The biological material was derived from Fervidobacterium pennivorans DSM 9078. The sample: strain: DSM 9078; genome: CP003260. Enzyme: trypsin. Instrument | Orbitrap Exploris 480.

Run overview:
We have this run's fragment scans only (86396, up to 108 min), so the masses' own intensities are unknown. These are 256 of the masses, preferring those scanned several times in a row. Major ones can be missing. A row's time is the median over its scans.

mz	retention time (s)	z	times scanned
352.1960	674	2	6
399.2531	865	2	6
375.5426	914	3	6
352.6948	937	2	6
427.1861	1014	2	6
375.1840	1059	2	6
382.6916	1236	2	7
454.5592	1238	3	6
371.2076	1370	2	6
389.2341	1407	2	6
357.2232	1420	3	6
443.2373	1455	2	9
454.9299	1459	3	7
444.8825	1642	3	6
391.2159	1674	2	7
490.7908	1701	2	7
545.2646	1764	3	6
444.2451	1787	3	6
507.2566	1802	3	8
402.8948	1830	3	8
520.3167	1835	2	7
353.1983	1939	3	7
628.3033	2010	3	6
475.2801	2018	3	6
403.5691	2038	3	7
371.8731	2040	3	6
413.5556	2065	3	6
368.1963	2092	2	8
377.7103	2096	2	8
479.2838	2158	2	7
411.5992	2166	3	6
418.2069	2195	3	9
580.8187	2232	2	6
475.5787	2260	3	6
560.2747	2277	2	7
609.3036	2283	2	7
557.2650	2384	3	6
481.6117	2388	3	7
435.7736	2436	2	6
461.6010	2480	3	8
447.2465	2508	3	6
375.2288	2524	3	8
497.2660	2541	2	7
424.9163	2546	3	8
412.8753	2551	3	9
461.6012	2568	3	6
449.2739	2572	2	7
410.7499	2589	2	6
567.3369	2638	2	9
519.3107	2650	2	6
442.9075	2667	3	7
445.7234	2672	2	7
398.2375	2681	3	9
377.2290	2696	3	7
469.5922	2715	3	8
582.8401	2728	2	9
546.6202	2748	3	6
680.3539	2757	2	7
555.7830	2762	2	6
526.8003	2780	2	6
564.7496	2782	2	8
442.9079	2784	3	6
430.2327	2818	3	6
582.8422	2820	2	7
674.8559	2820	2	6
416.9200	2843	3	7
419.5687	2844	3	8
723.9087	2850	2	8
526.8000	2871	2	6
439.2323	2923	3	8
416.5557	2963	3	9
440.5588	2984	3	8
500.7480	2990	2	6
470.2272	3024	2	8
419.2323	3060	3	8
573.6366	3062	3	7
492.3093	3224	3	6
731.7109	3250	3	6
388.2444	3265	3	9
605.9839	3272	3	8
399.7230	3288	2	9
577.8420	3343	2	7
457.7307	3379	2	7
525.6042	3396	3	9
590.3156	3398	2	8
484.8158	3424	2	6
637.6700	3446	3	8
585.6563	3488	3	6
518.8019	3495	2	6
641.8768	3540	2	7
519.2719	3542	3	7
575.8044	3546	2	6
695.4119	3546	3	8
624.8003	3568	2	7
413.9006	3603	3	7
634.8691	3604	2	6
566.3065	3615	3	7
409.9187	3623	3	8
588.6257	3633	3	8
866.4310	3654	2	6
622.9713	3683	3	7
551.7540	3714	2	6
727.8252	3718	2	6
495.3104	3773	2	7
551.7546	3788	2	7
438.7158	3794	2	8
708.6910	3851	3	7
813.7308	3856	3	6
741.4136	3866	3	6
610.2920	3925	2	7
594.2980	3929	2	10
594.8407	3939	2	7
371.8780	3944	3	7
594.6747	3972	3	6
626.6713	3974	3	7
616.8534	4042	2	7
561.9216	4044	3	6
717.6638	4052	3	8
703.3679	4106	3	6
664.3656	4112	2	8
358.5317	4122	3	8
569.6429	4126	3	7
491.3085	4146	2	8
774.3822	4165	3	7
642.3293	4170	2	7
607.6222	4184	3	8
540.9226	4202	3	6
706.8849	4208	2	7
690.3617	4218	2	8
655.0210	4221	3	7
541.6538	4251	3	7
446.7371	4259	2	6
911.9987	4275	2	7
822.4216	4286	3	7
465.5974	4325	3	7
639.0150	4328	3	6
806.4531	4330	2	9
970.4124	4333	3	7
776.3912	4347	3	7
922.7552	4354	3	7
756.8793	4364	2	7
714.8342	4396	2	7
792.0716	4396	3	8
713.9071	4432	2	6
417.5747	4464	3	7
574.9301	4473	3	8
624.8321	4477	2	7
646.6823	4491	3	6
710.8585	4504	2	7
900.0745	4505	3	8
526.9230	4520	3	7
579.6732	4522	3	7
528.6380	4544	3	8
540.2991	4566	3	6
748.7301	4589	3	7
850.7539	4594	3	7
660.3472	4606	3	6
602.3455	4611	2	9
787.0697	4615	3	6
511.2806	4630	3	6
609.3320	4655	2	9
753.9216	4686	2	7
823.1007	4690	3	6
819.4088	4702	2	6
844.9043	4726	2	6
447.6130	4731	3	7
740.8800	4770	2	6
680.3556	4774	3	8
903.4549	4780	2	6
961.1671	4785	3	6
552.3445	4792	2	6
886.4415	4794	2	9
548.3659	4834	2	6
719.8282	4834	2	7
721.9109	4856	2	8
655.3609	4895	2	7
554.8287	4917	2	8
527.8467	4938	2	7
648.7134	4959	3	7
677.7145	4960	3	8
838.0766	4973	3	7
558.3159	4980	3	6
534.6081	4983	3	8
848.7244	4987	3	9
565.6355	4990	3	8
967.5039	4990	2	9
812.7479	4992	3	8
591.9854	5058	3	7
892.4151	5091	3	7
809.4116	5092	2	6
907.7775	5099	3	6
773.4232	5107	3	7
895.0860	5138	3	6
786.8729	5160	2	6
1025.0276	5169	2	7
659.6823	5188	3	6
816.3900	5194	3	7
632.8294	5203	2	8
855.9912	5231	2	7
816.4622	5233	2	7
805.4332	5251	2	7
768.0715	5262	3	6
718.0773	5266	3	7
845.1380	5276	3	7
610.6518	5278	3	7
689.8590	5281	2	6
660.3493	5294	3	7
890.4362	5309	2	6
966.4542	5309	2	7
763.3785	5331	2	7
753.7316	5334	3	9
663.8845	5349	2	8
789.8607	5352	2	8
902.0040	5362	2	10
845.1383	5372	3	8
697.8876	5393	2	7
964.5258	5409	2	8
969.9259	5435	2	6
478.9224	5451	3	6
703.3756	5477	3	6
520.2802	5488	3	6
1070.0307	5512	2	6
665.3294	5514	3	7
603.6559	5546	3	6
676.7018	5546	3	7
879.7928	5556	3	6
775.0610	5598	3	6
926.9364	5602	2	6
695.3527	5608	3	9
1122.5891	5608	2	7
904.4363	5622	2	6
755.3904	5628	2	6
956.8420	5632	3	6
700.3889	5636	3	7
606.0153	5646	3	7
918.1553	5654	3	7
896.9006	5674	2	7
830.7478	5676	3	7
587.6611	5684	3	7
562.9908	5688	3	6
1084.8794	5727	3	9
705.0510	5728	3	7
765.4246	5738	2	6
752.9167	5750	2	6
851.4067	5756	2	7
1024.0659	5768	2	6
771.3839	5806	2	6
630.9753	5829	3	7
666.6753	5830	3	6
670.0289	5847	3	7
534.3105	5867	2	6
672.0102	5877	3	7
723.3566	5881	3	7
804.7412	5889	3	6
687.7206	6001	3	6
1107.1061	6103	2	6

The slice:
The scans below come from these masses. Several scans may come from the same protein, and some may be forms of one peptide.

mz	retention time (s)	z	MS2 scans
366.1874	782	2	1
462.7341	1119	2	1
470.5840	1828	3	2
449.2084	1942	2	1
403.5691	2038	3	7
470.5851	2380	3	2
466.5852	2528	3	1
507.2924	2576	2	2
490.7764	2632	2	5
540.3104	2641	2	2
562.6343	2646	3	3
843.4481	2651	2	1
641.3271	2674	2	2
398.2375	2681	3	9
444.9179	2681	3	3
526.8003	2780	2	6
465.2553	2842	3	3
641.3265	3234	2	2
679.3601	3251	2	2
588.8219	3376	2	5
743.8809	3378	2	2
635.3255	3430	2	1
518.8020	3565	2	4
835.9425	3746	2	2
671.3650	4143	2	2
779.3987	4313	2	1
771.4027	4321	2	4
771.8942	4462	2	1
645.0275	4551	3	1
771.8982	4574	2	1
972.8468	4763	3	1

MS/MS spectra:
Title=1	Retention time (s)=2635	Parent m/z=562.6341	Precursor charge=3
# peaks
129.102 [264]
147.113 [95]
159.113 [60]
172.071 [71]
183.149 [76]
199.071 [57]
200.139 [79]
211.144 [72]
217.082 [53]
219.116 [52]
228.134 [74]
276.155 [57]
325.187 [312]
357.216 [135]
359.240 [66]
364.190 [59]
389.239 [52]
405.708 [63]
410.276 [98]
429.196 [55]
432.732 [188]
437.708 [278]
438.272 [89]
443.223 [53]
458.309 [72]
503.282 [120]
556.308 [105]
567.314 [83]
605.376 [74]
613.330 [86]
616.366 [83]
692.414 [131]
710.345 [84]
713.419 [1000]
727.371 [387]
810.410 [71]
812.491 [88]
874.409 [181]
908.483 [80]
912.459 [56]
Best match: KAENIGNM[Oxidation]VPLNIEK (0.99)
Source protein: ABC-type Fe3+-hydroxamate transport system, periplasmic component (Ferpe_0795, H9UBL8)
Interpreted peaks:
713.419 → y6
727.371 → b7
325.187 → internal-PLN
437.708 → b8²⁺
129.102 → y1-H2O
874.409 → b8
357.216 → y6²⁺
503.282 → y4
556.308 → b5
147.113 → y1
438.272 → internal-PLNI
812.491 → y7
613.330 → b6
710.345 → b7-NH3
567.314 → internal-PLNIE
616.366 → y5
200.139 → b2
183.149 → internal-PL-CO
228.134 → internal-NI
211.144 → internal-PL
172.071 → internal-GN
810.410 → b8-CH4SO
364.190 → b7²⁺
276.155 → y2
429.196 → b8-NH3²⁺
443.223 → b4
389.239 → y3
Probably co-isolated: ESSESFVIAR/2 at m/z 562.78, with b2 217.082, y3 359.240, y4 458.309, y5 605.376, y6 692.414, y8 908.483

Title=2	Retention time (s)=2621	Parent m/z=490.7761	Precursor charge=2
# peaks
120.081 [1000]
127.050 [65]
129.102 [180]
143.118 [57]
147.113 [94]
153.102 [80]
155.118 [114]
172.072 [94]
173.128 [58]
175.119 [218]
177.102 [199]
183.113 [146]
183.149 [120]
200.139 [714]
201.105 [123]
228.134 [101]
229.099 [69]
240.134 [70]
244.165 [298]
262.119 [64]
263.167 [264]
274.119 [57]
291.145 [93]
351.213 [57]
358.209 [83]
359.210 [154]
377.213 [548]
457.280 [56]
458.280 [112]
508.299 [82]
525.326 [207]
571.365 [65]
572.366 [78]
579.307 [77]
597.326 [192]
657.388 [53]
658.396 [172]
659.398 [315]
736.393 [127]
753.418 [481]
Best match: NIPMPPRR (0.35); else another sequence or form (0.65)
Source protein: ABC-type Fe3+-hydroxamate transport system, periplasmic component (Ferpe_0795, H9UBL8), if the peptide is right
Interpreted peaks:
200.139 → a2
377.213 → y6²⁺
753.418 → y6
263.167 → y4²⁺
175.119 → y1
525.326 → y4
736.393 → y6-NH3
228.134 → b2
508.299 → y4-NH3
579.307 → internal-PMPPR
351.213 → internal-PPR

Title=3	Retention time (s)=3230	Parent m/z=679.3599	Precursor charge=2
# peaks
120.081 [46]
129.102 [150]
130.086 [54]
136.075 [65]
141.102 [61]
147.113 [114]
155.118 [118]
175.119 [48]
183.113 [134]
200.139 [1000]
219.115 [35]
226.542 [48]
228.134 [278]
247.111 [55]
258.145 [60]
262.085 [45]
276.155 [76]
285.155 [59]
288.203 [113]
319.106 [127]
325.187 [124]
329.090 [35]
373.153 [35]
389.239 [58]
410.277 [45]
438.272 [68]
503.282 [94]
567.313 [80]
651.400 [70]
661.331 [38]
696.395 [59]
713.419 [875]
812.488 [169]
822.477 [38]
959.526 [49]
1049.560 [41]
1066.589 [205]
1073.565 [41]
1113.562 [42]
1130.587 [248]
Compared with scan 1, the neutral mass is about 328.18 Da lighter. Recurring here: that scan's y1, y2, y3, y4, y6 and y7. Moved by the same mass: that scan's b5 to 228.134 (b2 here), b6 to 285.155 (b3 here).
Best match: NIGNM[Oxidation]VPLNIEK (0.99)
Source protein: ABC-type Fe3+-hydroxamate transport system, periplasmic component (Ferpe_0795, H9UBL8)
Interpreted peaks:
200.139 → a2
713.419 → y6
228.134 → b2
1130.587 → y10
1066.589 → y10-CH4SO
812.488 → y7
129.102 → y1-H2O
319.106 → internal-GNM[Oxidation]
325.187 → internal-PLN
147.113 → y1
503.282 → y4
567.313 → internal-PLNIE
276.155 → y2
438.272 → internal-PLNI
258.145 → y2-H2O
285.155 → b3
696.395 → y6-NH3
389.239 → y3
247.111 → internal-M[Oxidation]V
130.086 → y1-NH3
959.526 → y8
262.085 → internal-NM[Oxidation]
1113.562 → y10-NH3
1073.565 → y9
219.115 → internal-M[Oxidation]V-CO

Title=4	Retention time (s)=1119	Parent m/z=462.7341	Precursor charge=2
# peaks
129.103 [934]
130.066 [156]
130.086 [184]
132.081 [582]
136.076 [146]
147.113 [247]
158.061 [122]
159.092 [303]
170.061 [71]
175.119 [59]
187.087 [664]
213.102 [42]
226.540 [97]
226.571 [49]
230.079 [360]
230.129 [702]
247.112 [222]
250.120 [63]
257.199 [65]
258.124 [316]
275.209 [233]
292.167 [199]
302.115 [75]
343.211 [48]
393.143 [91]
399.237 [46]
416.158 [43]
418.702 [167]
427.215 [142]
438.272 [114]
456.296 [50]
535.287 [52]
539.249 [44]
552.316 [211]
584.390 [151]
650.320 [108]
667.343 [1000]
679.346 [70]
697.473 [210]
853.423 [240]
Best match: AWDNYKK (0.99)
Source protein: ABC-type Fe3+-hydroxamate transport system, periplasmic component (Ferpe_0795, H9UBL8)
Interpreted peaks:
667.343 → y5
129.103 → y1-H2O
230.129 → a2
230.079 → internal-DN
258.124 → b2
159.092 → W immonium
147.113 → y1
853.423 → y6
275.209 → y2
552.316 → y4
292.167 → internal-YK
130.086 → y1-NH3
418.702 → y6-NH3²⁺
136.076 → Y immonium
427.215 → y6²⁺
438.272 → y3
650.320 → y5-NH3
393.143 → internal-DNY
302.115 → internal-WD
257.199 → y2-H2O
535.287 → y4-NH3
416.158 → internal-WDN

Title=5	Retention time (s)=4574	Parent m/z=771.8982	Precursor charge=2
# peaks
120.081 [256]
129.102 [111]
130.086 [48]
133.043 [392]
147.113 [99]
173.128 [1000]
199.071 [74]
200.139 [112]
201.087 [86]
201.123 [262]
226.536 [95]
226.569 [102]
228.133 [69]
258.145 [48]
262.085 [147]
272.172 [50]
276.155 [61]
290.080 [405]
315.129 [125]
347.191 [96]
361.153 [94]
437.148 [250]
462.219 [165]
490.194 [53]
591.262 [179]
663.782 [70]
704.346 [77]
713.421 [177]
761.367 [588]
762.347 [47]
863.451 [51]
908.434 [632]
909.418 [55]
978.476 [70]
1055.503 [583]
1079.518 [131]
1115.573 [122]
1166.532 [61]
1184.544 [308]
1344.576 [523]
Best match: AEDIGNMVPLNIEK (0.80); else AENIGNMVPLNIEK at M+1 (0.10)
The fragments do not clearly separate these candidates.
Source protein: ABC-type Fe3+-hydroxamate transport system, periplasmic component (Ferpe_0795, H9UBL8) (or a close relative), if the peptide is right
Interpreted peaks (best match):
713.421 → y6
129.102 → y1-H2O
147.113 → y1
201.087 → b2
276.155 → y2
909.418 → b9-H2O
258.145 → y2-H2O
130.086 → y1-NH3
Probably co-isolated: TVC[Carbamidomethyl]EFFGLEDAEK/2 at m/z 772.85, with b2 201.123, y3 347.191, b3 361.153, y4 462.219, b4 490.194, y5 591.262, y6 704.346, y7 761.367, y8 908.434, y9 1055.503, y10 1184.544, y11 1344.576

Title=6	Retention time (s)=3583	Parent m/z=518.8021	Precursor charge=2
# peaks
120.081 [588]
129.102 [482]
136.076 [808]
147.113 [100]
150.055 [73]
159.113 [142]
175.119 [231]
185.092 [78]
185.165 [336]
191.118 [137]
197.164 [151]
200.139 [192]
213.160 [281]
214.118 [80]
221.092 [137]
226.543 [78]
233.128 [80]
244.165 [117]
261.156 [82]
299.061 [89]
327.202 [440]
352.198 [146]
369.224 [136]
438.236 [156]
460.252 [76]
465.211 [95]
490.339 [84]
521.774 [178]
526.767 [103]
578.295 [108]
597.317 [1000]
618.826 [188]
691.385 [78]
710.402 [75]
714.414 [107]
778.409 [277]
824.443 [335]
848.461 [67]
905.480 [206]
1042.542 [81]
Best match: IVNIPMPPR (0.99)
Source protein: ABC-type Fe3+-hydroxamate transport system, periplasmic component (Ferpe_0795, H9UBL8)
Interpreted peaks:
597.317 → y5
327.202 → b3
185.165 → a2
824.443 → y7
213.160 → b2
175.119 → y1
352.198 → y3-NH3
369.224 → y3
710.402 → y6
Probably co-isolated: YPSLLGM[Oxidation]NK/2 at m/z 519.77, with y1 147.113, y2 261.156, y4 465.211, y5 578.295, y6 691.385, y7 778.409

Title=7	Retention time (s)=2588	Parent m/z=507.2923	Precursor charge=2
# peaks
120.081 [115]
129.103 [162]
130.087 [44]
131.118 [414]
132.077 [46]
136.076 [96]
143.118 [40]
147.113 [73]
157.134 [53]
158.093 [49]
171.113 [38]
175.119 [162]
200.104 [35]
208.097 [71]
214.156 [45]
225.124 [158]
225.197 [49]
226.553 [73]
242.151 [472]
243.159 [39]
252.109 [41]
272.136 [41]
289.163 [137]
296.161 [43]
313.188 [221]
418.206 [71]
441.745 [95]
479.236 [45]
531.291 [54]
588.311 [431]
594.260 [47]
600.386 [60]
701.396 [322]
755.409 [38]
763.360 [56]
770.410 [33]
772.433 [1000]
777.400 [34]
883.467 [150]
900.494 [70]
Best match: LQALGLENR (0.99)
Source protein: ABC-type Fe3+-hydroxamate transport system, periplasmic component (Ferpe_0795, H9UBL8)
Interpreted peaks:
772.433 → y7
242.151 → b2
588.311 → y5
701.396 → y6
313.188 → b3
175.119 → y1
225.124 → b2-NH3
883.467 → y8-NH3
289.163 → y2
441.745 → y8-H2O²⁺
418.206 → y3
900.494 → y8
531.291 → y4
158.093 → y1-NH3
214.156 → a2
296.161 → b3-NH3
272.136 → y2-NH3
143.118 → internal-LG-CO
171.113 → internal-LG
755.409 → y7-NH3
200.104 → internal-QA

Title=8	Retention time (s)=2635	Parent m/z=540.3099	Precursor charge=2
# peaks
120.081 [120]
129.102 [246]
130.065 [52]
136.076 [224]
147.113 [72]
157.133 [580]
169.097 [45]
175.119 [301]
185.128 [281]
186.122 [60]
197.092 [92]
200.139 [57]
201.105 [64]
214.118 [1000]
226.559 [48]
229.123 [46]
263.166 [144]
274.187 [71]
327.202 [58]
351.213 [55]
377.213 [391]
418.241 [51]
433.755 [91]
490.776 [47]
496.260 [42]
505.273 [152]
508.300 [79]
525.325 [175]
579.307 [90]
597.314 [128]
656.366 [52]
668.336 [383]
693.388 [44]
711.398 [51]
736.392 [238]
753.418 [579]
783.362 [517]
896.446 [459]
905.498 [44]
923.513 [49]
Best match: VNIPMPPRR (0.99)
Source protein: ABC-type Fe3+-hydroxamate transport system, periplasmic component (Ferpe_0795, H9UBL8)
Interpreted peaks:
214.118 → b2
753.418 → y6
377.213 → y6²⁺
175.119 → y1
736.392 → y6-NH3
525.325 → y4
263.166 → y4²⁺
197.092 → b2-NH3
433.755 → y7²⁺
579.307 → internal-PMPPR
508.300 → y4-NH3
186.122 → a2
327.202 → b3
351.213 → internal-PPR
656.366 → y5
490.776 → y8²⁺
905.498 → b8

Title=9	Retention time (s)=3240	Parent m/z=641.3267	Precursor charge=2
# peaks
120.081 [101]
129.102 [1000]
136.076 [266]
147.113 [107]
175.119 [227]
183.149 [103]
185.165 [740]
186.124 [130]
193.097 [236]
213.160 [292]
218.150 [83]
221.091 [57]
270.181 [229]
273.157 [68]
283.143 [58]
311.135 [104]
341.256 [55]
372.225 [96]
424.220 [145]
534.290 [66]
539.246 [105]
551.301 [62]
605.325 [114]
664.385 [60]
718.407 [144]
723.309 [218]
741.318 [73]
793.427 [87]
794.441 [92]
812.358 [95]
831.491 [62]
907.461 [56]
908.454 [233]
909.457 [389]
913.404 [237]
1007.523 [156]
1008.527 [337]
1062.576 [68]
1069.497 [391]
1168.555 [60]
Best match: IVGVTAW[Oxidation]DNYK (0.90)
Source protein: ABC-type Fe3+-hydroxamate transport system, periplasmic component (Ferpe_0795, H9UBL8)
Interpreted peaks:
129.102 → y1-H2O
185.165 → a2
1069.497 → y9
213.160 → b2
136.076 → Y immonium
913.404 → y7
270.181 → b3
723.309 → y5-H2O
424.220 → y3
147.113 → y1
539.246 → y4
812.358 → y6
741.318 → y5
1168.555 → y10

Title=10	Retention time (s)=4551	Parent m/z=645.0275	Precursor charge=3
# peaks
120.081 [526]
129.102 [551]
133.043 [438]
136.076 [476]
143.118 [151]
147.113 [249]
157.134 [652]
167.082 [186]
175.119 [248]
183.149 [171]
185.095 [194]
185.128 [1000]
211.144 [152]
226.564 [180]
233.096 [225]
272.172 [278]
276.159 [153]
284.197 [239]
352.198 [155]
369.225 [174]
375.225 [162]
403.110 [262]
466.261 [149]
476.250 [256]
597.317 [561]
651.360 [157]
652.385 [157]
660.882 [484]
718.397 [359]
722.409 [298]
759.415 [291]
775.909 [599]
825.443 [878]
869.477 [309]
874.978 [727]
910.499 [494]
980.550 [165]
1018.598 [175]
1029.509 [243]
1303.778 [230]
Relative to scan 6, the neutral mass is about 896.47 Da heavier. Recurring here: scan 6's y1, y3 and y5.
Best match: IAVVDDAGRIVNIPMPPR (0.99)
Source protein: ABC-type Fe3+-hydroxamate transport system, periplasmic component (Ferpe_0795, H9UBL8)
Interpreted peaks:
185.128 → b2
825.443 → y15²⁺
874.978 → y16²⁺
157.134 → a2
775.909 → y14²⁺
597.317 → y5
910.499 → y17²⁺
660.882 → y12²⁺
718.397 → y13²⁺
272.172 → y2
175.119 → y1
284.197 → b3
369.225 → y3
183.149 → internal-IP-CO
352.198 → y3-NH3
211.144 → internal-IP

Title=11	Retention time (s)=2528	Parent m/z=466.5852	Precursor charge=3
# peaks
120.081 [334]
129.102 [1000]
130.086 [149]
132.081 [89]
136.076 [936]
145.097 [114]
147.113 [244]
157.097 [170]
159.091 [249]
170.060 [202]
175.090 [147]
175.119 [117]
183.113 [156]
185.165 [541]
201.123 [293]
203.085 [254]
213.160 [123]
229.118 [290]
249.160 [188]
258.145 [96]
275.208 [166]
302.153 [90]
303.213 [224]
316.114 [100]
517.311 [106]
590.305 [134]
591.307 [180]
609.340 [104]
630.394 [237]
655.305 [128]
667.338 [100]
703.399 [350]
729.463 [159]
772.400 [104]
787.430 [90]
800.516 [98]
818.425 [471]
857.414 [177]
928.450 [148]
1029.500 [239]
Against scan 4, this peptide measures about 473.28 Da heavier. The peaks in common include that scan's y1, y2 and y5.
Best match: IVGVTAW[Trp->Kynurenin]DNYKK (0.90)
Source protein: ABC-type Fe3+-hydroxamate transport system, periplasmic component (Ferpe_0795, H9UBL8)
Interpreted peaks:
129.102 → y1-H2O
136.076 → Y immonium
185.165 → a2
159.091 → W immonium
147.113 → y1
1029.500 → y8
857.414 → y6
275.208 → y2
130.086 → y1-NH3
928.450 → y7
213.160 → b2
667.338 → y5
258.145 → internal-GVT

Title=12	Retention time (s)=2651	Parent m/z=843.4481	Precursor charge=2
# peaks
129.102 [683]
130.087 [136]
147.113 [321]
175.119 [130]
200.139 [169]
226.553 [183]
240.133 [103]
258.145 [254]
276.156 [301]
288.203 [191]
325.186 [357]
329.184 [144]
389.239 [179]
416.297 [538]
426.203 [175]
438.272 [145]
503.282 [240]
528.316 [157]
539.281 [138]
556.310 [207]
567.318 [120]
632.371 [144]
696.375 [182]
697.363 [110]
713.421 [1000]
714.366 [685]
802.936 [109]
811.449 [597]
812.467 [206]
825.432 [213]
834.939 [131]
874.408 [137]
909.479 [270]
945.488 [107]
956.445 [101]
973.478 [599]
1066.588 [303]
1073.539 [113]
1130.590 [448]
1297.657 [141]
Same neutral mass as scan 1, in a different charge state and at about the same time. Recurring here: scan 1's b2, b5, b8, y1, y2, y3, y4 and y6.
Best match: KAENIGNM[Oxidation]VPLNIEK (0.99)
Source protein: ABC-type Fe3+-hydroxamate transport system, periplasmic component (Ferpe_0795, H9UBL8)
Interpreted peaks:
713.421 → y6
129.102 → y1-H2O
973.478 → b9
811.449 → parent-CH4SO²⁺
1130.590 → y10
325.186 → internal-PLN
147.113 → y1
1066.588 → y10-CH4SO
276.156 → y2
909.479 → b9-CH4SO
258.145 → y2-H2O
503.282 → y4
556.310 → b5
389.239 → y3
426.203 → b4-NH3
200.139 → b2
528.316 → a5
438.272 → internal-PLNI
329.184 → b3
1297.657 → b12
539.281 → b5-NH3
874.408 → b8
130.087 → y1-NH3
834.939 → parent-NH3²⁺
567.318 → internal-PLNIE
697.363 → b13-NH3²⁺
945.488 → a9
956.445 → b9-NH3

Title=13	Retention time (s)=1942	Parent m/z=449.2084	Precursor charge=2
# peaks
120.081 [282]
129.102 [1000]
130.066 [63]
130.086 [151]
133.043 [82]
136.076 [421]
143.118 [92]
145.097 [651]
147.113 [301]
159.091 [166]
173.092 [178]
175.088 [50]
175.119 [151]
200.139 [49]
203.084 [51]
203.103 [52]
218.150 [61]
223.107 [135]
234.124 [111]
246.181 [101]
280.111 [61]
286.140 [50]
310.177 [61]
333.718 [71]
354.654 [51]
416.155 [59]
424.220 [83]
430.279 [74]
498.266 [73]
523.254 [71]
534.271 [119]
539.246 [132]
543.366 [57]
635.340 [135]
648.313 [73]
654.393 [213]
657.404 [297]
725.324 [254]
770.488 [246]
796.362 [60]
Relative to scan 9, this peptide measures about 384.24 Da lighter. Shared peaks include scan 9's y1, y3 and y4.
Best match: TAWDNYK (0.99)
Source protein: ABC-type Fe3+-hydroxamate transport system, periplasmic component (Ferpe_0795, H9UBL8)
Interpreted peaks:
129.102 → y1-H2O
145.097 → a2
136.076 → Y immonium
147.113 → y1
725.324 → y5
173.092 → b2
159.091 → W immonium
130.086 → y1-NH3
539.246 → y4
424.220 → y3
310.177 → y2
796.362 → y6
416.155 → internal-WDN
354.654 → y5-NH3²⁺

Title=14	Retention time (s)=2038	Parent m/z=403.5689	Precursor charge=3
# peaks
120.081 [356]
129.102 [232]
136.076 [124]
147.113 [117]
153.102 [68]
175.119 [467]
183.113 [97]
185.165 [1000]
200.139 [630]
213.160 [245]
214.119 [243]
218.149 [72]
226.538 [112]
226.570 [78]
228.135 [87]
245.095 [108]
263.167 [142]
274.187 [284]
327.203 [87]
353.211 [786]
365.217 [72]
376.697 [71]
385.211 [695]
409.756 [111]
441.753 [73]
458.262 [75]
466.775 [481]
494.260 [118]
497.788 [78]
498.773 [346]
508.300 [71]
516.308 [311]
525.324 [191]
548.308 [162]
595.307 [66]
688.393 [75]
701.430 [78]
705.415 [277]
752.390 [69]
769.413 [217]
Against scan 8, the neutral mass is about 129.08 Da heavier. Shared peaks include scan 8's y1, y4 and y4²⁺. Moved by the same mass, divided by the ion's charge: scan 8's y6²⁺ to 441.753 (y7²⁺ here).
Best match: IVNIPM[Oxidation]PPRR (0.99)
Source protein: ABC-type Fe3+-hydroxamate transport system, periplasmic component (Ferpe_0795, H9UBL8)
Interpreted peaks:
185.165 → a2
353.211 → y6-CH4SO²⁺
385.211 → y6²⁺
200.139 → internal-NI-CO
466.775 → y8-CH4SO²⁺
175.119 → y1
498.773 → y8²⁺
516.308 → y9-CH4SO²⁺
705.415 → y6-CH4SO
213.160 → b2
214.119 → internal-VN
769.413 → y6
525.324 → y4
548.308 → y9²⁺
263.167 → y4²⁺
409.756 → y7-CH4SO²⁺
245.095 → internal-PM[Oxidation]
228.135 → internal-NI
327.203 → b3
441.753 → y7²⁺
376.697 → y6-NH3²⁺
508.300 → y4-NH3
752.390 → y6-NH3

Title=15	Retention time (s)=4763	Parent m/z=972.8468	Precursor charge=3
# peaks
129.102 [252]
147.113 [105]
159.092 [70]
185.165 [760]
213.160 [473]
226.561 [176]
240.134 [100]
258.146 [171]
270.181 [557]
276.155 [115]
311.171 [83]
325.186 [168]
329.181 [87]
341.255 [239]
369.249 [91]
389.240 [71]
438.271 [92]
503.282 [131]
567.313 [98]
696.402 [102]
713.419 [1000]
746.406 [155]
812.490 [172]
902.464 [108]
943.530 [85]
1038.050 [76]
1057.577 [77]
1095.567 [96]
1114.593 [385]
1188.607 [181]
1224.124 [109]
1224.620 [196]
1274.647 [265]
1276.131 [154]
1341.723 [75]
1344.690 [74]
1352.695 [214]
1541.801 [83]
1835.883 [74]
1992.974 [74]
Compared with scan 12, this peptide measures about 1230.64 Da heavier. Recurring here: scan 12's y1, y2, y3, y4 and y6.
Best match: IVGVTAWDNYKKAENIGNMVPLNIEK (0.99)
Source protein: ABC-type Fe3+-hydroxamate transport system, periplasmic component (Ferpe_0795, H9UBL8)
Interpreted peaks:
713.419 → y6
185.165 → a2
270.181 → b3
213.160 → b2
1114.593 → y10
1274.647 → y22²⁺
129.102 → y1-H2O
341.255 → a4
1352.695 → y24²⁺
1224.620 → y21²⁺ iso1
1188.607 → y20²⁺
812.490 → y7
258.146 → y2-H2O
325.186 → internal-PLN
503.282 → y4
276.155 → y2
1224.124 → y21²⁺
147.113 → y1
567.313 → internal-PLNIE
1095.567 → y19²⁺
438.271 → internal-PLNI
369.249 → b4
329.181 → internal-KAE
943.530 → y8
311.171 → internal-KAE-H2O
1541.801 → y14
1057.577 → y9
1038.050 → y18²⁺
1341.723 → y12
389.240 → y3
159.092 → W immonium

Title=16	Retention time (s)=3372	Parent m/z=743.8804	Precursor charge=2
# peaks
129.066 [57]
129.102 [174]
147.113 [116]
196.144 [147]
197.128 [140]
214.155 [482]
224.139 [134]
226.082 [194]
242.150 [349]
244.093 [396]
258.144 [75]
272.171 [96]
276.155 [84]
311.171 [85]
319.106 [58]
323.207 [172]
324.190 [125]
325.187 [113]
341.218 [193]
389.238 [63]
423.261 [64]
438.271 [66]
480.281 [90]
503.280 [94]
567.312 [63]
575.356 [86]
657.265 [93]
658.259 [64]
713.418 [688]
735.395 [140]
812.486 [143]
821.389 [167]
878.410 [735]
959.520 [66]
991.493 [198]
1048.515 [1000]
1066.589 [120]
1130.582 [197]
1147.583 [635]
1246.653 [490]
Against scan 3, this peptide measures about 129.04 Da heavier. The peaks in common include that scan's y1, y2, y3, y4, y6, y7, y8 and y10.
Best match: ENIGNM[Oxidation]VPLNIEK (0.99)
Source protein: ABC-type Fe3+-hydroxamate transport system, periplasmic component (Ferpe_0795, H9UBL8)
Interpreted peaks:
713.418 → y6
244.093 → b2
1130.582 → y10
226.082 → b2-H2O
341.218 → internal-LNI
129.102 → y1-H2O
812.486 → y7
1066.589 → y10-CH4SO
147.113 → y1
325.187 → internal-PLN
503.280 → y4
657.265 → b6-H2O
276.155 → y2
258.144 → y2-H2O
959.520 → y8
438.271 → internal-PLNI
389.238 → y3
567.312 → internal-PLNIE
319.106 → internal-GNM[Oxidation]

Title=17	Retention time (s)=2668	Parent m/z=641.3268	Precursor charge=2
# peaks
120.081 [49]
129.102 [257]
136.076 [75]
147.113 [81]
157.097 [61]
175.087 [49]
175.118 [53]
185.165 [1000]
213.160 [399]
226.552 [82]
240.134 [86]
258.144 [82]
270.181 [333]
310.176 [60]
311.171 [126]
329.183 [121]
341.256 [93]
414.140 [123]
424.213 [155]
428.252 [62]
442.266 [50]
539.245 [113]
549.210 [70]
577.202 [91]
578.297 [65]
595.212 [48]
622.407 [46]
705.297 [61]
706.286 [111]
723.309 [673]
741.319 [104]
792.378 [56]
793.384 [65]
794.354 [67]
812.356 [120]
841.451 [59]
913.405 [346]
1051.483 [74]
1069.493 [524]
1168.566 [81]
The same precursor as scan 9, but 10 min earlier. Recurring here: that scan's b3, y1, y4, y5, y6, y7, y9 and y10.
Best match: IVGVTAW[Oxidation]DNYK (0.90)
Source protein: ABC-type Fe3+-hydroxamate transport system, periplasmic component (Ferpe_0795, H9UBL8)
Interpreted peaks:
185.165 → a2
723.309 → y5-H2O
1069.493 → y9
213.160 → b2
913.405 → y7
270.181 → b3
129.102 → y1-H2O
329.183 → internal-GVTA
812.356 → y6
539.245 → y4
741.319 → y5
240.134 → internal-GVT-H2O
258.144 → internal-GVT
1168.566 → y10
147.113 → y1
136.076 → Y immonium
1051.483 → y9-H2O
794.354 → y6-H2O
157.097 → internal-VG
310.176 → y2
595.212 → internal-W[Oxidation]DNY

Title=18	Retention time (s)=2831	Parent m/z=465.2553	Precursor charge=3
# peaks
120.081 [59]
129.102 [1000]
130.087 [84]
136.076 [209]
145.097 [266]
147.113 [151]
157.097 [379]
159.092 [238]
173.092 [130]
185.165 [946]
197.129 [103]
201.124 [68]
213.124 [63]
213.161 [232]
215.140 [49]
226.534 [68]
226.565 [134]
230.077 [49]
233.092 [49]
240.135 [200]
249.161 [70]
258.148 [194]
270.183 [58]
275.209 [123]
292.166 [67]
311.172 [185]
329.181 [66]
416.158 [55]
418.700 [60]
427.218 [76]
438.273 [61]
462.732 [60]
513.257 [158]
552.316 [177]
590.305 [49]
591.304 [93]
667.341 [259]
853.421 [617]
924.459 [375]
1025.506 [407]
Against scan 11, this peptide measures about 3.99 Da lighter. Shared peaks include scan 11's b2, y1, y2 and y5. Shifted by that mass: that scan's y6 to 853.421, y7 to 924.459, y8 to 1025.506.
Best match: IVGVTAWDNYKK (0.99)
Source protein: ABC-type Fe3+-hydroxamate transport system, periplasmic component (Ferpe_0795, H9UBL8)
Interpreted peaks:
129.102 → y1-H2O
185.165 → a2
853.421 → y6
1025.506 → y8
157.097 → internal-VG
924.459 → y7
145.097 → internal-TA-CO
667.341 → y5
159.092 → W immonium
213.161 → b2
136.076 → Y immonium
240.135 → internal-GVT-H2O
258.148 → internal-GVT
552.316 → y4
513.257 → y8²⁺
147.113 → y1
173.092 → internal-TA
275.209 → y2
591.304 → y10²⁺
130.087 → y1-NH3
427.218 → y6²⁺
201.124 → internal-VT
292.166 → internal-YK
329.181 → internal-GVTA
438.273 → y3
462.732 → y7²⁺
418.700 → y6-NH3²⁺
270.183 → b3
416.158 → internal-WDN
230.077 → internal-DN

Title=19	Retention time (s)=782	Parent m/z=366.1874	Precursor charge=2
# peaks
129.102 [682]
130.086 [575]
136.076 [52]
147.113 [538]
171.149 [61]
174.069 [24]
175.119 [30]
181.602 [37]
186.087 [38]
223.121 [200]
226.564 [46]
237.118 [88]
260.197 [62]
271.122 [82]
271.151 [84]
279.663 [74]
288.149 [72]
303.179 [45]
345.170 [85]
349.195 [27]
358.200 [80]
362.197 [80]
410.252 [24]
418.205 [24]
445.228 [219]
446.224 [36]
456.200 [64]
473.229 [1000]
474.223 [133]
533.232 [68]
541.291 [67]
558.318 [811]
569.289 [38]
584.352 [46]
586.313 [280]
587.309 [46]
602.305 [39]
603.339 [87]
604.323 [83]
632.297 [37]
Best match: VVDDAGR (0.85); else another sequence or form (0.15)
Source protein: ABC-type Fe3+-hydroxamate transport system, periplasmic component (Ferpe_0795, H9UBL8)
Interpreted peaks:
533.232 → y5
171.149 → a2
303.179 → y3
632.297 → y6
175.119 → y1
418.205 → y4

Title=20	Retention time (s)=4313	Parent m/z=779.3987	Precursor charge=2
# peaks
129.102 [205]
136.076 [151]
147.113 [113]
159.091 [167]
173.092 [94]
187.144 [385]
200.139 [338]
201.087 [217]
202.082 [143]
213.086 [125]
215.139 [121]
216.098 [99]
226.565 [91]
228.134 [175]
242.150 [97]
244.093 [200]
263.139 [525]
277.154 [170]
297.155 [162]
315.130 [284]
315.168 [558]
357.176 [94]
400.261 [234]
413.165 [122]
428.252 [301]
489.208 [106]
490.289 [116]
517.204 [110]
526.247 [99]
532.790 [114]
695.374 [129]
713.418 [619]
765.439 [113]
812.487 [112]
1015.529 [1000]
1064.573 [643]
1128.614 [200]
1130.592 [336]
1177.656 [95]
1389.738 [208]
Compared with scan 16, this peptide measures about 71.04 Da heavier. Shared peaks include that scan's y1, y6, y7 and y10. Shifted by that mass: scan 16's b2 to 315.130 (b3 here).
Best match: AENIGNM[Oxidation]VPLNIEK (0.90)
Source protein: ABC-type Fe3+-hydroxamate transport system, periplasmic component (Ferpe_0795, H9UBL8)
Interpreted peaks:
713.418 → y6
1130.592 → y10
315.130 → b3
201.087 → b2
129.102 → y1-H2O
147.113 → y1
812.487 → y7
173.092 → a2
Probably co-isolated: ISNILPGEEITLEK/2 at m/z 778.43, with b3 315.168, b4 428.252, y4 490.289, y9 1015.529, y10 1128.614

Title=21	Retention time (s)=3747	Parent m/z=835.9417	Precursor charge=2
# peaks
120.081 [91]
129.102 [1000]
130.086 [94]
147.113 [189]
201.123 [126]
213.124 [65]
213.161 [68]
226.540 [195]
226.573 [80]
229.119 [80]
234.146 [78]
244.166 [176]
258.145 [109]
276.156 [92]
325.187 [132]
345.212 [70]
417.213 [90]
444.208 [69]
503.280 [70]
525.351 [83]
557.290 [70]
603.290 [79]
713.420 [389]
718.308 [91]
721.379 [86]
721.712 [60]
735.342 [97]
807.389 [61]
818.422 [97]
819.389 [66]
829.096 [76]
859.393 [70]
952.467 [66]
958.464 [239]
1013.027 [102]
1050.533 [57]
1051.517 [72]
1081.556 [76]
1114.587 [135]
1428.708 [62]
Best match: KAEDIGNMVPLNIEK (0.99)
Source protein: ABC-type Fe3+-hydroxamate transport system, periplasmic component (Ferpe_0795, H9UBL8) (or a close relative)
Interpreted peaks:
129.102 → y1-H2O
713.420 → y6
958.464 → b9
147.113 → y1
1114.587 → y10
325.187 → internal-PLN
258.145 → y2-H2O
130.086 → y1-NH3
276.156 → y2
859.393 → b8
503.280 → y4
557.290 → b5
444.208 → b4

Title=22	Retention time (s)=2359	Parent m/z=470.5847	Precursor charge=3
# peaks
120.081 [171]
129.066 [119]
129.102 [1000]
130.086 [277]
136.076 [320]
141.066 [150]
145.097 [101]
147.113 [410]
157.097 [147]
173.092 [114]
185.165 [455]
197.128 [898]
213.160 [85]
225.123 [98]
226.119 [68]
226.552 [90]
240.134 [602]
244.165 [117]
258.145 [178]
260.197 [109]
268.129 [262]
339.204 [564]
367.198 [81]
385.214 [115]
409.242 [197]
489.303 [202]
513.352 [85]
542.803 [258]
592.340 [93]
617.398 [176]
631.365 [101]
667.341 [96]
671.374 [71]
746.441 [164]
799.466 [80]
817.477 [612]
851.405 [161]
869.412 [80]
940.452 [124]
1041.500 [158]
Compared with scan 18, this peptide measures about 15.99 Da heavier. Recurring here: scan 18's b2, y1 and y5. Shifted by that mass: scan 18's y6 to 869.412, y7 to 940.452, y8 to 1041.500.
Best match: IVGVTAW[Oxidation]DNYKK (0.90)
Source protein: ABC-type Fe3+-hydroxamate transport system, periplasmic component (Ferpe_0795, H9UBL8)
Interpreted peaks:
129.102 → y1-H2O
240.134 → internal-GVT-H2O
185.165 → a2
147.113 → y1
136.076 → Y immonium
130.086 → y1-NH3
258.145 → internal-GVT
851.405 → y6-H2O
1041.500 → y8
940.452 → y7
667.341 → y5
213.160 → b2
869.412 → y6

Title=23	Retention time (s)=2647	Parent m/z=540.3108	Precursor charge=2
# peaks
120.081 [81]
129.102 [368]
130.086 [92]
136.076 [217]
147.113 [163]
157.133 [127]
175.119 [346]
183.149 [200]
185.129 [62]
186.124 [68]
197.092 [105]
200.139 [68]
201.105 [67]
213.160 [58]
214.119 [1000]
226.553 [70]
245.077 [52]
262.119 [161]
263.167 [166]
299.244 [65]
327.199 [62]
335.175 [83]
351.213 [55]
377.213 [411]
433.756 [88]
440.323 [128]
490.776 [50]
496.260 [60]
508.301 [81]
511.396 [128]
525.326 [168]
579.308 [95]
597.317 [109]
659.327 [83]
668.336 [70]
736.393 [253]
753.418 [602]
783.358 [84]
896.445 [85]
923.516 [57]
Same precursor as scan 8 and at about the same time. The peaks in common include that scan's b3, y1, y4, y4²⁺, y6, y6²⁺, y7²⁺ and y8²⁺.
Best match: VNIPMPPRR (0.99)
Source protein: ABC-type Fe3+-hydroxamate transport system, periplasmic component (Ferpe_0795, H9UBL8)
Interpreted peaks:
214.119 → b2
753.418 → y6
377.213 → y6²⁺
175.119 → y1
736.393 → y6-NH3
525.326 → y4
263.167 → y4²⁺
197.092 → b2-NH3
579.308 → internal-PMPPR
433.756 → y7²⁺
508.301 → y4-NH3
186.124 → a2
327.199 → b3
351.213 → internal-PPR
490.776 → y8²⁺

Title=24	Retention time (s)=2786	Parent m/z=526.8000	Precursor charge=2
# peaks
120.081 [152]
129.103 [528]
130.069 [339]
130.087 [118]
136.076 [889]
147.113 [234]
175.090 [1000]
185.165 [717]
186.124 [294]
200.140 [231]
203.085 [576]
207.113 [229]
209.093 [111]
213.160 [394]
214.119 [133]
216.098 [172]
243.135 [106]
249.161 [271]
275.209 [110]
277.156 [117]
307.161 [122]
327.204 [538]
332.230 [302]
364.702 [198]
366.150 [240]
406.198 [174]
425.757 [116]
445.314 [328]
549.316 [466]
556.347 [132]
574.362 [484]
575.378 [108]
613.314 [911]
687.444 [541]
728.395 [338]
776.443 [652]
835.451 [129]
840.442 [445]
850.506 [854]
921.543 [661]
Against scan 6, this peptide measures about 16.00 Da heavier. The peaks in common include scan 6's b2 and b3. Shifted by that mass: scan 6's y5 to 613.314, y7 to 840.442.
Best match: IVNIPM[Oxidation]PPR (0.90)
Source protein: ABC-type Fe3+-hydroxamate transport system, periplasmic component (Ferpe_0795, H9UBL8)
Interpreted peaks:
613.314 → y5
185.165 → a2
776.443 → y7-CH4SO
327.204 → b3
549.316 → y5-CH4SO
840.442 → y7
213.160 → b2
307.161 → y5²⁺

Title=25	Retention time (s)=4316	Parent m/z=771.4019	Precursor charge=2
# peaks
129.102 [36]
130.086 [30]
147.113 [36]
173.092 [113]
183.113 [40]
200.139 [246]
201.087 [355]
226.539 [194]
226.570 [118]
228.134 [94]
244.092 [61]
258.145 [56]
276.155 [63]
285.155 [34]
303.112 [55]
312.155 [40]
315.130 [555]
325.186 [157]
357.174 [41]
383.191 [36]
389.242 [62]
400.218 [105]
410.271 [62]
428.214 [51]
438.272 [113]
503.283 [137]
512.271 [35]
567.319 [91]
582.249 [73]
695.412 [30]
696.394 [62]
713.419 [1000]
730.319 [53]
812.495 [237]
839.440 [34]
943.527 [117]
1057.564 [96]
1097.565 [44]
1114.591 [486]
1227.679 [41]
Relative to scan 20, the neutral mass is about 15.99 Da lighter. Recurring here: that scan's b2, b3, y1, y6 and y7. Shifted by that mass: that scan's y10 to 1114.591.
Best match: AENIGNMVPLNIEK (0.99)
Source protein: ABC-type Fe3+-hydroxamate transport system, periplasmic component (Ferpe_0795, H9UBL8)
Interpreted peaks:
713.419 → y6
315.130 → b3
1114.591 → y10
201.087 → b2
200.139 → internal-NI-CO
812.495 → y7
325.186 → internal-PLN
503.283 → y4
943.527 → y8
173.092 → a2
438.272 → internal-PLNI
400.218 → a4
1057.564 → y9
228.134 → internal-NI
582.249 → b6-NH3
276.155 → y2
389.242 → y3
696.394 → y6-NH3
244.092 → internal-EN
258.145 → y2-H2O
303.112 → internal-GNM
730.319 → b7
428.214 → b4
1097.565 → y10-NH3
1227.679 → y11
357.174 → internal-ENI
147.113 → y1
129.102 → y1-H2O
285.155 → internal-NIG
695.412 → y6-H2O
130.086 → y1-NH3

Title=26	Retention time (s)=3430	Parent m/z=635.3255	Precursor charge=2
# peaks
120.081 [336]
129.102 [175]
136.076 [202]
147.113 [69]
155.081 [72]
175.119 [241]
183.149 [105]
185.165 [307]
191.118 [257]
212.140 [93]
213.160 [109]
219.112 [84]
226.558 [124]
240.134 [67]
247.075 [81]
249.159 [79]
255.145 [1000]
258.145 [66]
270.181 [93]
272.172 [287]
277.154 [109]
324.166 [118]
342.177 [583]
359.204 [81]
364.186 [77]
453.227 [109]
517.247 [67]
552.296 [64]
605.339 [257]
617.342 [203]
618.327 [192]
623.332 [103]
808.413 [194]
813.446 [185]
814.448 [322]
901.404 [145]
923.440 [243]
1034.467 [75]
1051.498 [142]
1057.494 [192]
Best match: IVGVTAW[Trp->Kynurenin]DNYK (0.35); else another sequence or form (0.65)
Source protein: ABC-type Fe3+-hydroxamate transport system, periplasmic component (Ferpe_0795, H9UBL8), if the peptide is right
Interpreted peaks:
185.165 → a2
136.076 → Y immonium
1057.494 → y9
129.102 → y1-H2O
901.404 → y7
213.160 → b2
270.181 → b3
147.113 → y1

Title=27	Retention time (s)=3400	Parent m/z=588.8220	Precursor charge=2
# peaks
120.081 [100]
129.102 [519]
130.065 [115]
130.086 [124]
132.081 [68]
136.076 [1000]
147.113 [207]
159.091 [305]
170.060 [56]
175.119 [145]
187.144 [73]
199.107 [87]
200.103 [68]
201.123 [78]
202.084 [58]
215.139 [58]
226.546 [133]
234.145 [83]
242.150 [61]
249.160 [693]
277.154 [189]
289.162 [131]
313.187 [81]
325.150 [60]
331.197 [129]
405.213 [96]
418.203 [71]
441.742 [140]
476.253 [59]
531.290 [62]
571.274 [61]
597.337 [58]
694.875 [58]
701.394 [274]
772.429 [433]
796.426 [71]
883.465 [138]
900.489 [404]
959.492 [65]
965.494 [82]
Compared with scan 7, this peptide measures about 163.06 Da heavier. Recurring here: scan 7's y1, y2, y3, y4, y6, y7 and y8. Shifted by that mass: that scan's b2 to 405.213 (b3 here), b3 to 476.253 (b4 here).
Best match: YLQALGLENR (0.99)
Source protein: ABC-type Fe3+-hydroxamate transport system, periplasmic component (Ferpe_0795, H9UBL8)
Interpreted peaks:
136.076 → Y immonium
249.160 → a2
772.429 → y7
900.489 → y8
701.394 → y6
277.154 → b2
175.119 → y1
441.742 → y8-H2O²⁺
883.465 → y8-NH3
289.162 → y2
405.213 → b3
313.187 → internal-LQA
418.203 → y3
200.103 → internal-QA
531.290 → y4
242.150 → internal-LQ
476.253 → b4

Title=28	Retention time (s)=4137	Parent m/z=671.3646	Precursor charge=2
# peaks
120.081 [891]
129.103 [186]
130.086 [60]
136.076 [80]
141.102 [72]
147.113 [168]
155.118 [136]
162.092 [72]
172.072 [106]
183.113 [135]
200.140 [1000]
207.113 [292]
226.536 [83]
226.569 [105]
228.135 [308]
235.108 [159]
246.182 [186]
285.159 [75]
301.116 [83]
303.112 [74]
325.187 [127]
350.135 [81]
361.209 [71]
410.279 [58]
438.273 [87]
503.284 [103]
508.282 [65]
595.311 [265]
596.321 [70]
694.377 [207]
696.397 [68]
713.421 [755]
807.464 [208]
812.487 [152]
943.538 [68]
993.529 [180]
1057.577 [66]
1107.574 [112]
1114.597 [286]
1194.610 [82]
Relative to scan 3, this peptide measures about 15.99 Da lighter. Recurring here: scan 3's b2, b3, y1, y4, y6 and y7. Moved by the same mass: scan 3's y8 to 943.538, y9 to 1057.577, y10 to 1114.597.
Best match: NIGNMVPLNIEK (0.99)
Source protein: ABC-type Fe3+-hydroxamate transport system, periplasmic component (Ferpe_0795, H9UBL8)
Interpreted peaks:
200.140 → a2
713.421 → y6
228.135 → b2
1114.597 → y10
129.103 → y1-H2O
147.113 → y1
812.487 → y7
325.187 → internal-PLN
172.072 → internal-GN
503.284 → y4
438.273 → internal-PLNI
285.159 → b3
303.112 → internal-GNM
696.397 → y6-NH3
943.538 → y8
1057.577 → y9
130.086 → y1-NH3

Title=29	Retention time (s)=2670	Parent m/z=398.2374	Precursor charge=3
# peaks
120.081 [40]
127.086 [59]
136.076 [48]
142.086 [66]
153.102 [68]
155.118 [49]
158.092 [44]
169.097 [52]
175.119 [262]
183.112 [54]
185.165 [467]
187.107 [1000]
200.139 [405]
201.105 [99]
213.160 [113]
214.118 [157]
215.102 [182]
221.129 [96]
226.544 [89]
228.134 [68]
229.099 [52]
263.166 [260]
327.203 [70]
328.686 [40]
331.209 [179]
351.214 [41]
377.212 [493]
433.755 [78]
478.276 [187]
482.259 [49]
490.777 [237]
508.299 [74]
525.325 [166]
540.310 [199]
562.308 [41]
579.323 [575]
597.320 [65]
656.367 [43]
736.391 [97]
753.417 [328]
Relative to scan 14, the neutral mass is about 15.99 Da lighter. The peaks in common include scan 14's b2, b3, y1, y4 and y4²⁺. Moved by the same mass, divided by the ion's charge: that scan's y6 to 753.417, y6²⁺ to 377.212, y7²⁺ to 433.755, y8²⁺ to 490.777, y9²⁺ to 540.310.
Best match: IVNIPMPPRR (0.99)
Source protein: ABC-type Fe3+-hydroxamate transport system, periplasmic component (Ferpe_0795, H9UBL8)
Interpreted peaks:
377.212 → y6²⁺
185.165 → a2
200.139 → internal-NI-CO
753.417 → y6
175.119 → y1
263.166 → y4²⁺
490.777 → y8²⁺
540.310 → y9²⁺
525.325 → y4
214.118 → internal-VN
213.160 → b2
201.105 → internal-PM-CO
736.391 → y6-NH3
433.755 → y7²⁺
508.299 → y4-NH3
327.203 → b3
228.134 → internal-NI
229.099 → internal-PM
482.259 → y8-NH3²⁺
158.092 → y1-NH3
656.367 → y5
351.214 → internal-PPR
328.686 → y5²⁺

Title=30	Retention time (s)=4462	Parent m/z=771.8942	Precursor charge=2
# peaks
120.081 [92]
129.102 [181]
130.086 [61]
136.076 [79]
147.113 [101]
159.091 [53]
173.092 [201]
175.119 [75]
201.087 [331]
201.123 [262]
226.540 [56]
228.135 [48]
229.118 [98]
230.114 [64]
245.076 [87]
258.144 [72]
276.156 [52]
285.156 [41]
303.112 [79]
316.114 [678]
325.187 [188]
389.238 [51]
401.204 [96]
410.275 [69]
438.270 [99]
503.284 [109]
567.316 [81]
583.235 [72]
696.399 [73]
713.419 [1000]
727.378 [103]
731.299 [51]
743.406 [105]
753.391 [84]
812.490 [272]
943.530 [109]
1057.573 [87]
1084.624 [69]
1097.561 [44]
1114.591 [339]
Relative to scan 21, this peptide measures about 128.10 Da lighter. Recurring here: scan 21's y1, y2, y4, y6 and y10. Moved by the same mass: that scan's b4 to 316.114 (b3 here), b8 to 731.299 (b7 here).
Best match: AEDIGNMVPLNIEK (0.99)
Source protein: ABC-type Fe3+-hydroxamate transport system, periplasmic component (Ferpe_0795, H9UBL8) (or a close relative)
Interpreted peaks:
713.419 → y6
316.114 → b3
1114.591 → y10
201.087 → b2
812.490 → y7
201.123 → internal-DI-CO
173.092 → a2
325.187 → internal-PLN
129.102 → y1-H2O
943.530 → y8
503.284 → y4
727.378 → y13-H2O²⁺
147.113 → y1
438.270 → internal-PLNI
229.118 → internal-DI
1057.573 → y9
245.076 → internal-ED
567.316 → internal-PLNIE
303.112 → internal-GNM
696.399 → y6-NH3
258.144 → y2-H2O
583.235 → b6-NH3
130.086 → y1-NH3
276.156 → y2
731.299 → b7
389.238 → y3
228.135 → internal-LN
1097.561 → y10-NH3
285.156 → internal-IGN

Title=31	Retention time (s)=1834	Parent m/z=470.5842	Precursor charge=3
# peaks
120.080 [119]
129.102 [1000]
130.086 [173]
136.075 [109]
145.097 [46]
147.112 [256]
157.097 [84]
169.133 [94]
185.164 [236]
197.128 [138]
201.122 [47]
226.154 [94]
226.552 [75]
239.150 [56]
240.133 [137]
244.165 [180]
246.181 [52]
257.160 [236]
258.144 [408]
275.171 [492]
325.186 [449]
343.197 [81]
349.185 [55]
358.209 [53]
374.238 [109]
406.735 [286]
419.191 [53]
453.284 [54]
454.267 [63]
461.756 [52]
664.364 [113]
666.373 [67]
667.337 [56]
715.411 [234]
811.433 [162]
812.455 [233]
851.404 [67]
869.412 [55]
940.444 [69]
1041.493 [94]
Best match: IVGVTAW[Oxidation]DNYKK (0.40); else another sequence or form (0.60)
Source protein: ABC-type Fe3+-hydroxamate transport system, periplasmic component (Ferpe_0795, H9UBL8), if the peptide is right
Interpreted peaks:
129.102 → y1-H2O
147.112 → y1
185.164 → a2
130.086 → y1-NH3
136.075 → Y immonium
1041.493 → y8
940.444 → y7
851.404 → y6-H2O
667.337 → y5
869.412 → y6

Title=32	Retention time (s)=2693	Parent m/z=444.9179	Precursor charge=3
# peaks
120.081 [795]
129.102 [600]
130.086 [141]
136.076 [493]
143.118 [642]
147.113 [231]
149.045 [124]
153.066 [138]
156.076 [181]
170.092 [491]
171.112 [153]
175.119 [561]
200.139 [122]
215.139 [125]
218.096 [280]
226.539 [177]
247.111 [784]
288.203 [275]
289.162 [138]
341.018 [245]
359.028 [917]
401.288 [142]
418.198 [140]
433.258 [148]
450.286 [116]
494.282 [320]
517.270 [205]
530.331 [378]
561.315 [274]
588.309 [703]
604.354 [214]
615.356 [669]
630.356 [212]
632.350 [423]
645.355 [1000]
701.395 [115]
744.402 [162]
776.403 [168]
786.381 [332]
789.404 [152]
Relative to scan 27, this peptide measures about 156.10 Da heavier. The peaks in common include that scan's y1, y2 and y6. Shifted by that mass: scan 27's b2 to 433.258 (b3 here), b3 to 561.315 (b4 here), b4 to 632.350 (b5 here).
Best match: RYLQALGLENR (0.99)
Source protein: ABC-type Fe3+-hydroxamate transport system, periplasmic component (Ferpe_0795, H9UBL8)
Interpreted peaks:
588.309 → y5
175.119 → y1
136.076 → Y immonium
632.350 → b5
561.315 → b4
604.354 → a5
433.258 → b3
289.162 → y2
701.395 → y6

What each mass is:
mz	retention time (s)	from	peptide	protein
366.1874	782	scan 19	VVDDAGR	ABC-type Fe3+-hydroxamate transport system, periplasmic component (H9UBL8)
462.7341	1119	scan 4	AWDNYKK	ABC-type Fe3+-hydroxamate transport system, periplasmic component (H9UBL8)
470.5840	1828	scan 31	IVGVTAW[Oxidation]DNYKK (only a guess)	ABC-type Fe3+-hydroxamate transport system, periplasmic component (H9UBL8), if the peptide is right
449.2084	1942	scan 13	TAWDNYK	ABC-type Fe3+-hydroxamate transport system, periplasmic component (H9UBL8)
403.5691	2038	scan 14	IVNIPM[Oxidation]PPRR	ABC-type Fe3+-hydroxamate transport system, periplasmic component (H9UBL8)
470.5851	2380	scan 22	IVGVTAW[Oxidation]DNYKK	ABC-type Fe3+-hydroxamate transport system, periplasmic component (H9UBL8)
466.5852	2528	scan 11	IVGVTAW[Trp->Kynurenin]DNYKK	ABC-type Fe3+-hydroxamate transport system, periplasmic component (H9UBL8)
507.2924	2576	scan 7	LQALGLENR	ABC-type Fe3+-hydroxamate transport system, periplasmic component (H9UBL8)
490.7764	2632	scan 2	NIPMPPRR (only a guess)	ABC-type Fe3+-hydroxamate transport system, periplasmic component (H9UBL8), if the peptide is right
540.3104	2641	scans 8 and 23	VNIPMPPRR	ABC-type Fe3+-hydroxamate transport system, periplasmic component (H9UBL8)
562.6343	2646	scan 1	KAENIGNM[Oxidation]VPLNIEK	ABC-type Fe3+-hydroxamate transport system, periplasmic component (H9UBL8)
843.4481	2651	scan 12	KAENIGNM[Oxidation]VPLNIEK	ABC-type Fe3+-hydroxamate transport system, periplasmic component (H9UBL8)
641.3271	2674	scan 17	IVGVTAW[Oxidation]DNYK	ABC-type Fe3+-hydroxamate transport system, periplasmic component (H9UBL8)
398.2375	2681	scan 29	IVNIPMPPRR	ABC-type Fe3+-hydroxamate transport system, periplasmic component (H9UBL8)
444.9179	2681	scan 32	RYLQALGLENR	ABC-type Fe3+-hydroxamate transport system, periplasmic component (H9UBL8)
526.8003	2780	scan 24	IVNIPM[Oxidation]PPR	ABC-type Fe3+-hydroxamate transport system, periplasmic component (H9UBL8)
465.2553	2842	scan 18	IVGVTAWDNYKK	ABC-type Fe3+-hydroxamate transport system, periplasmic component (H9UBL8)
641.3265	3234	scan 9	IVGVTAW[Oxidation]DNYK	ABC-type Fe3+-hydroxamate transport system, periplasmic component (H9UBL8)
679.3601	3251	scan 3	NIGNM[Oxidation]VPLNIEK	ABC-type Fe3+-hydroxamate transport system, periplasmic component (H9UBL8)
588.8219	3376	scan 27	YLQALGLENR	ABC-type Fe3+-hydroxamate transport system, periplasmic component (H9UBL8)
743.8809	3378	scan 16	ENIGNM[Oxidation]VPLNIEK	ABC-type Fe3+-hydroxamate transport system, periplasmic component (H9UBL8)
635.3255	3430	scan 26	IVGVTAW[Trp->Kynurenin]DNYK (only a guess)	ABC-type Fe3+-hydroxamate transport system, periplasmic component (H9UBL8), if the peptide is right
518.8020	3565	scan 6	IVNIPMPPR	ABC-type Fe3+-hydroxamate transport system, periplasmic component (H9UBL8)
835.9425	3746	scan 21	KAEDIGNMVPLNIEK	ABC-type Fe3+-hydroxamate transport system, periplasmic component (H9UBL8) (or a close relative)
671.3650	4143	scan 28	NIGNMVPLNIEK	ABC-type Fe3+-hydroxamate transport system, periplasmic component (H9UBL8)
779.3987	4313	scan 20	AENIGNM[Oxidation]VPLNIEK	ABC-type Fe3+-hydroxamate transport system, periplasmic component (H9UBL8)
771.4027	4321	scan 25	AENIGNMVPLNIEK	ABC-type Fe3+-hydroxamate transport system, periplasmic component (H9UBL8)
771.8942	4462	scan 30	AEDIGNMVPLNIEK	ABC-type Fe3+-hydroxamate transport system, periplasmic component (H9UBL8) (or a close relative)
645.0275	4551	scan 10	IAVVDDAGRIVNIPMPPR	ABC-type Fe3+-hydroxamate transport system, periplasmic component (H9UBL8)
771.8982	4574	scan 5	AEDIGNMVPLNIEK (uncertain)	ABC-type Fe3+-hydroxamate transport system, periplasmic component (H9UBL8) (or a close relative), if the peptide is right
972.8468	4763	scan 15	IVGVTAWDNYKKAENIGNMVPLNIEK	ABC-type Fe3+-hydroxamate transport system, periplasmic component (H9UBL8)

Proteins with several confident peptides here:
- Scans 1, 3, 4, 6, 7, 8, 9, 10, 11, 12, 13, 14, 15, 16, 17, 18, 19, 20, 21, 22, 23, 24, 25, 27, 28, 29, 30 and 32: 19 peptides of ABC-type Fe3+-hydroxamate transport system, periplasmic component (Ferpe_0795, H9UBL8). These scans cover residues 28-46 and 56-92 of its 302 residues. 2 of the peptides could also come from a close relative. Scans 2, 5, 26 and 31 may belong here too.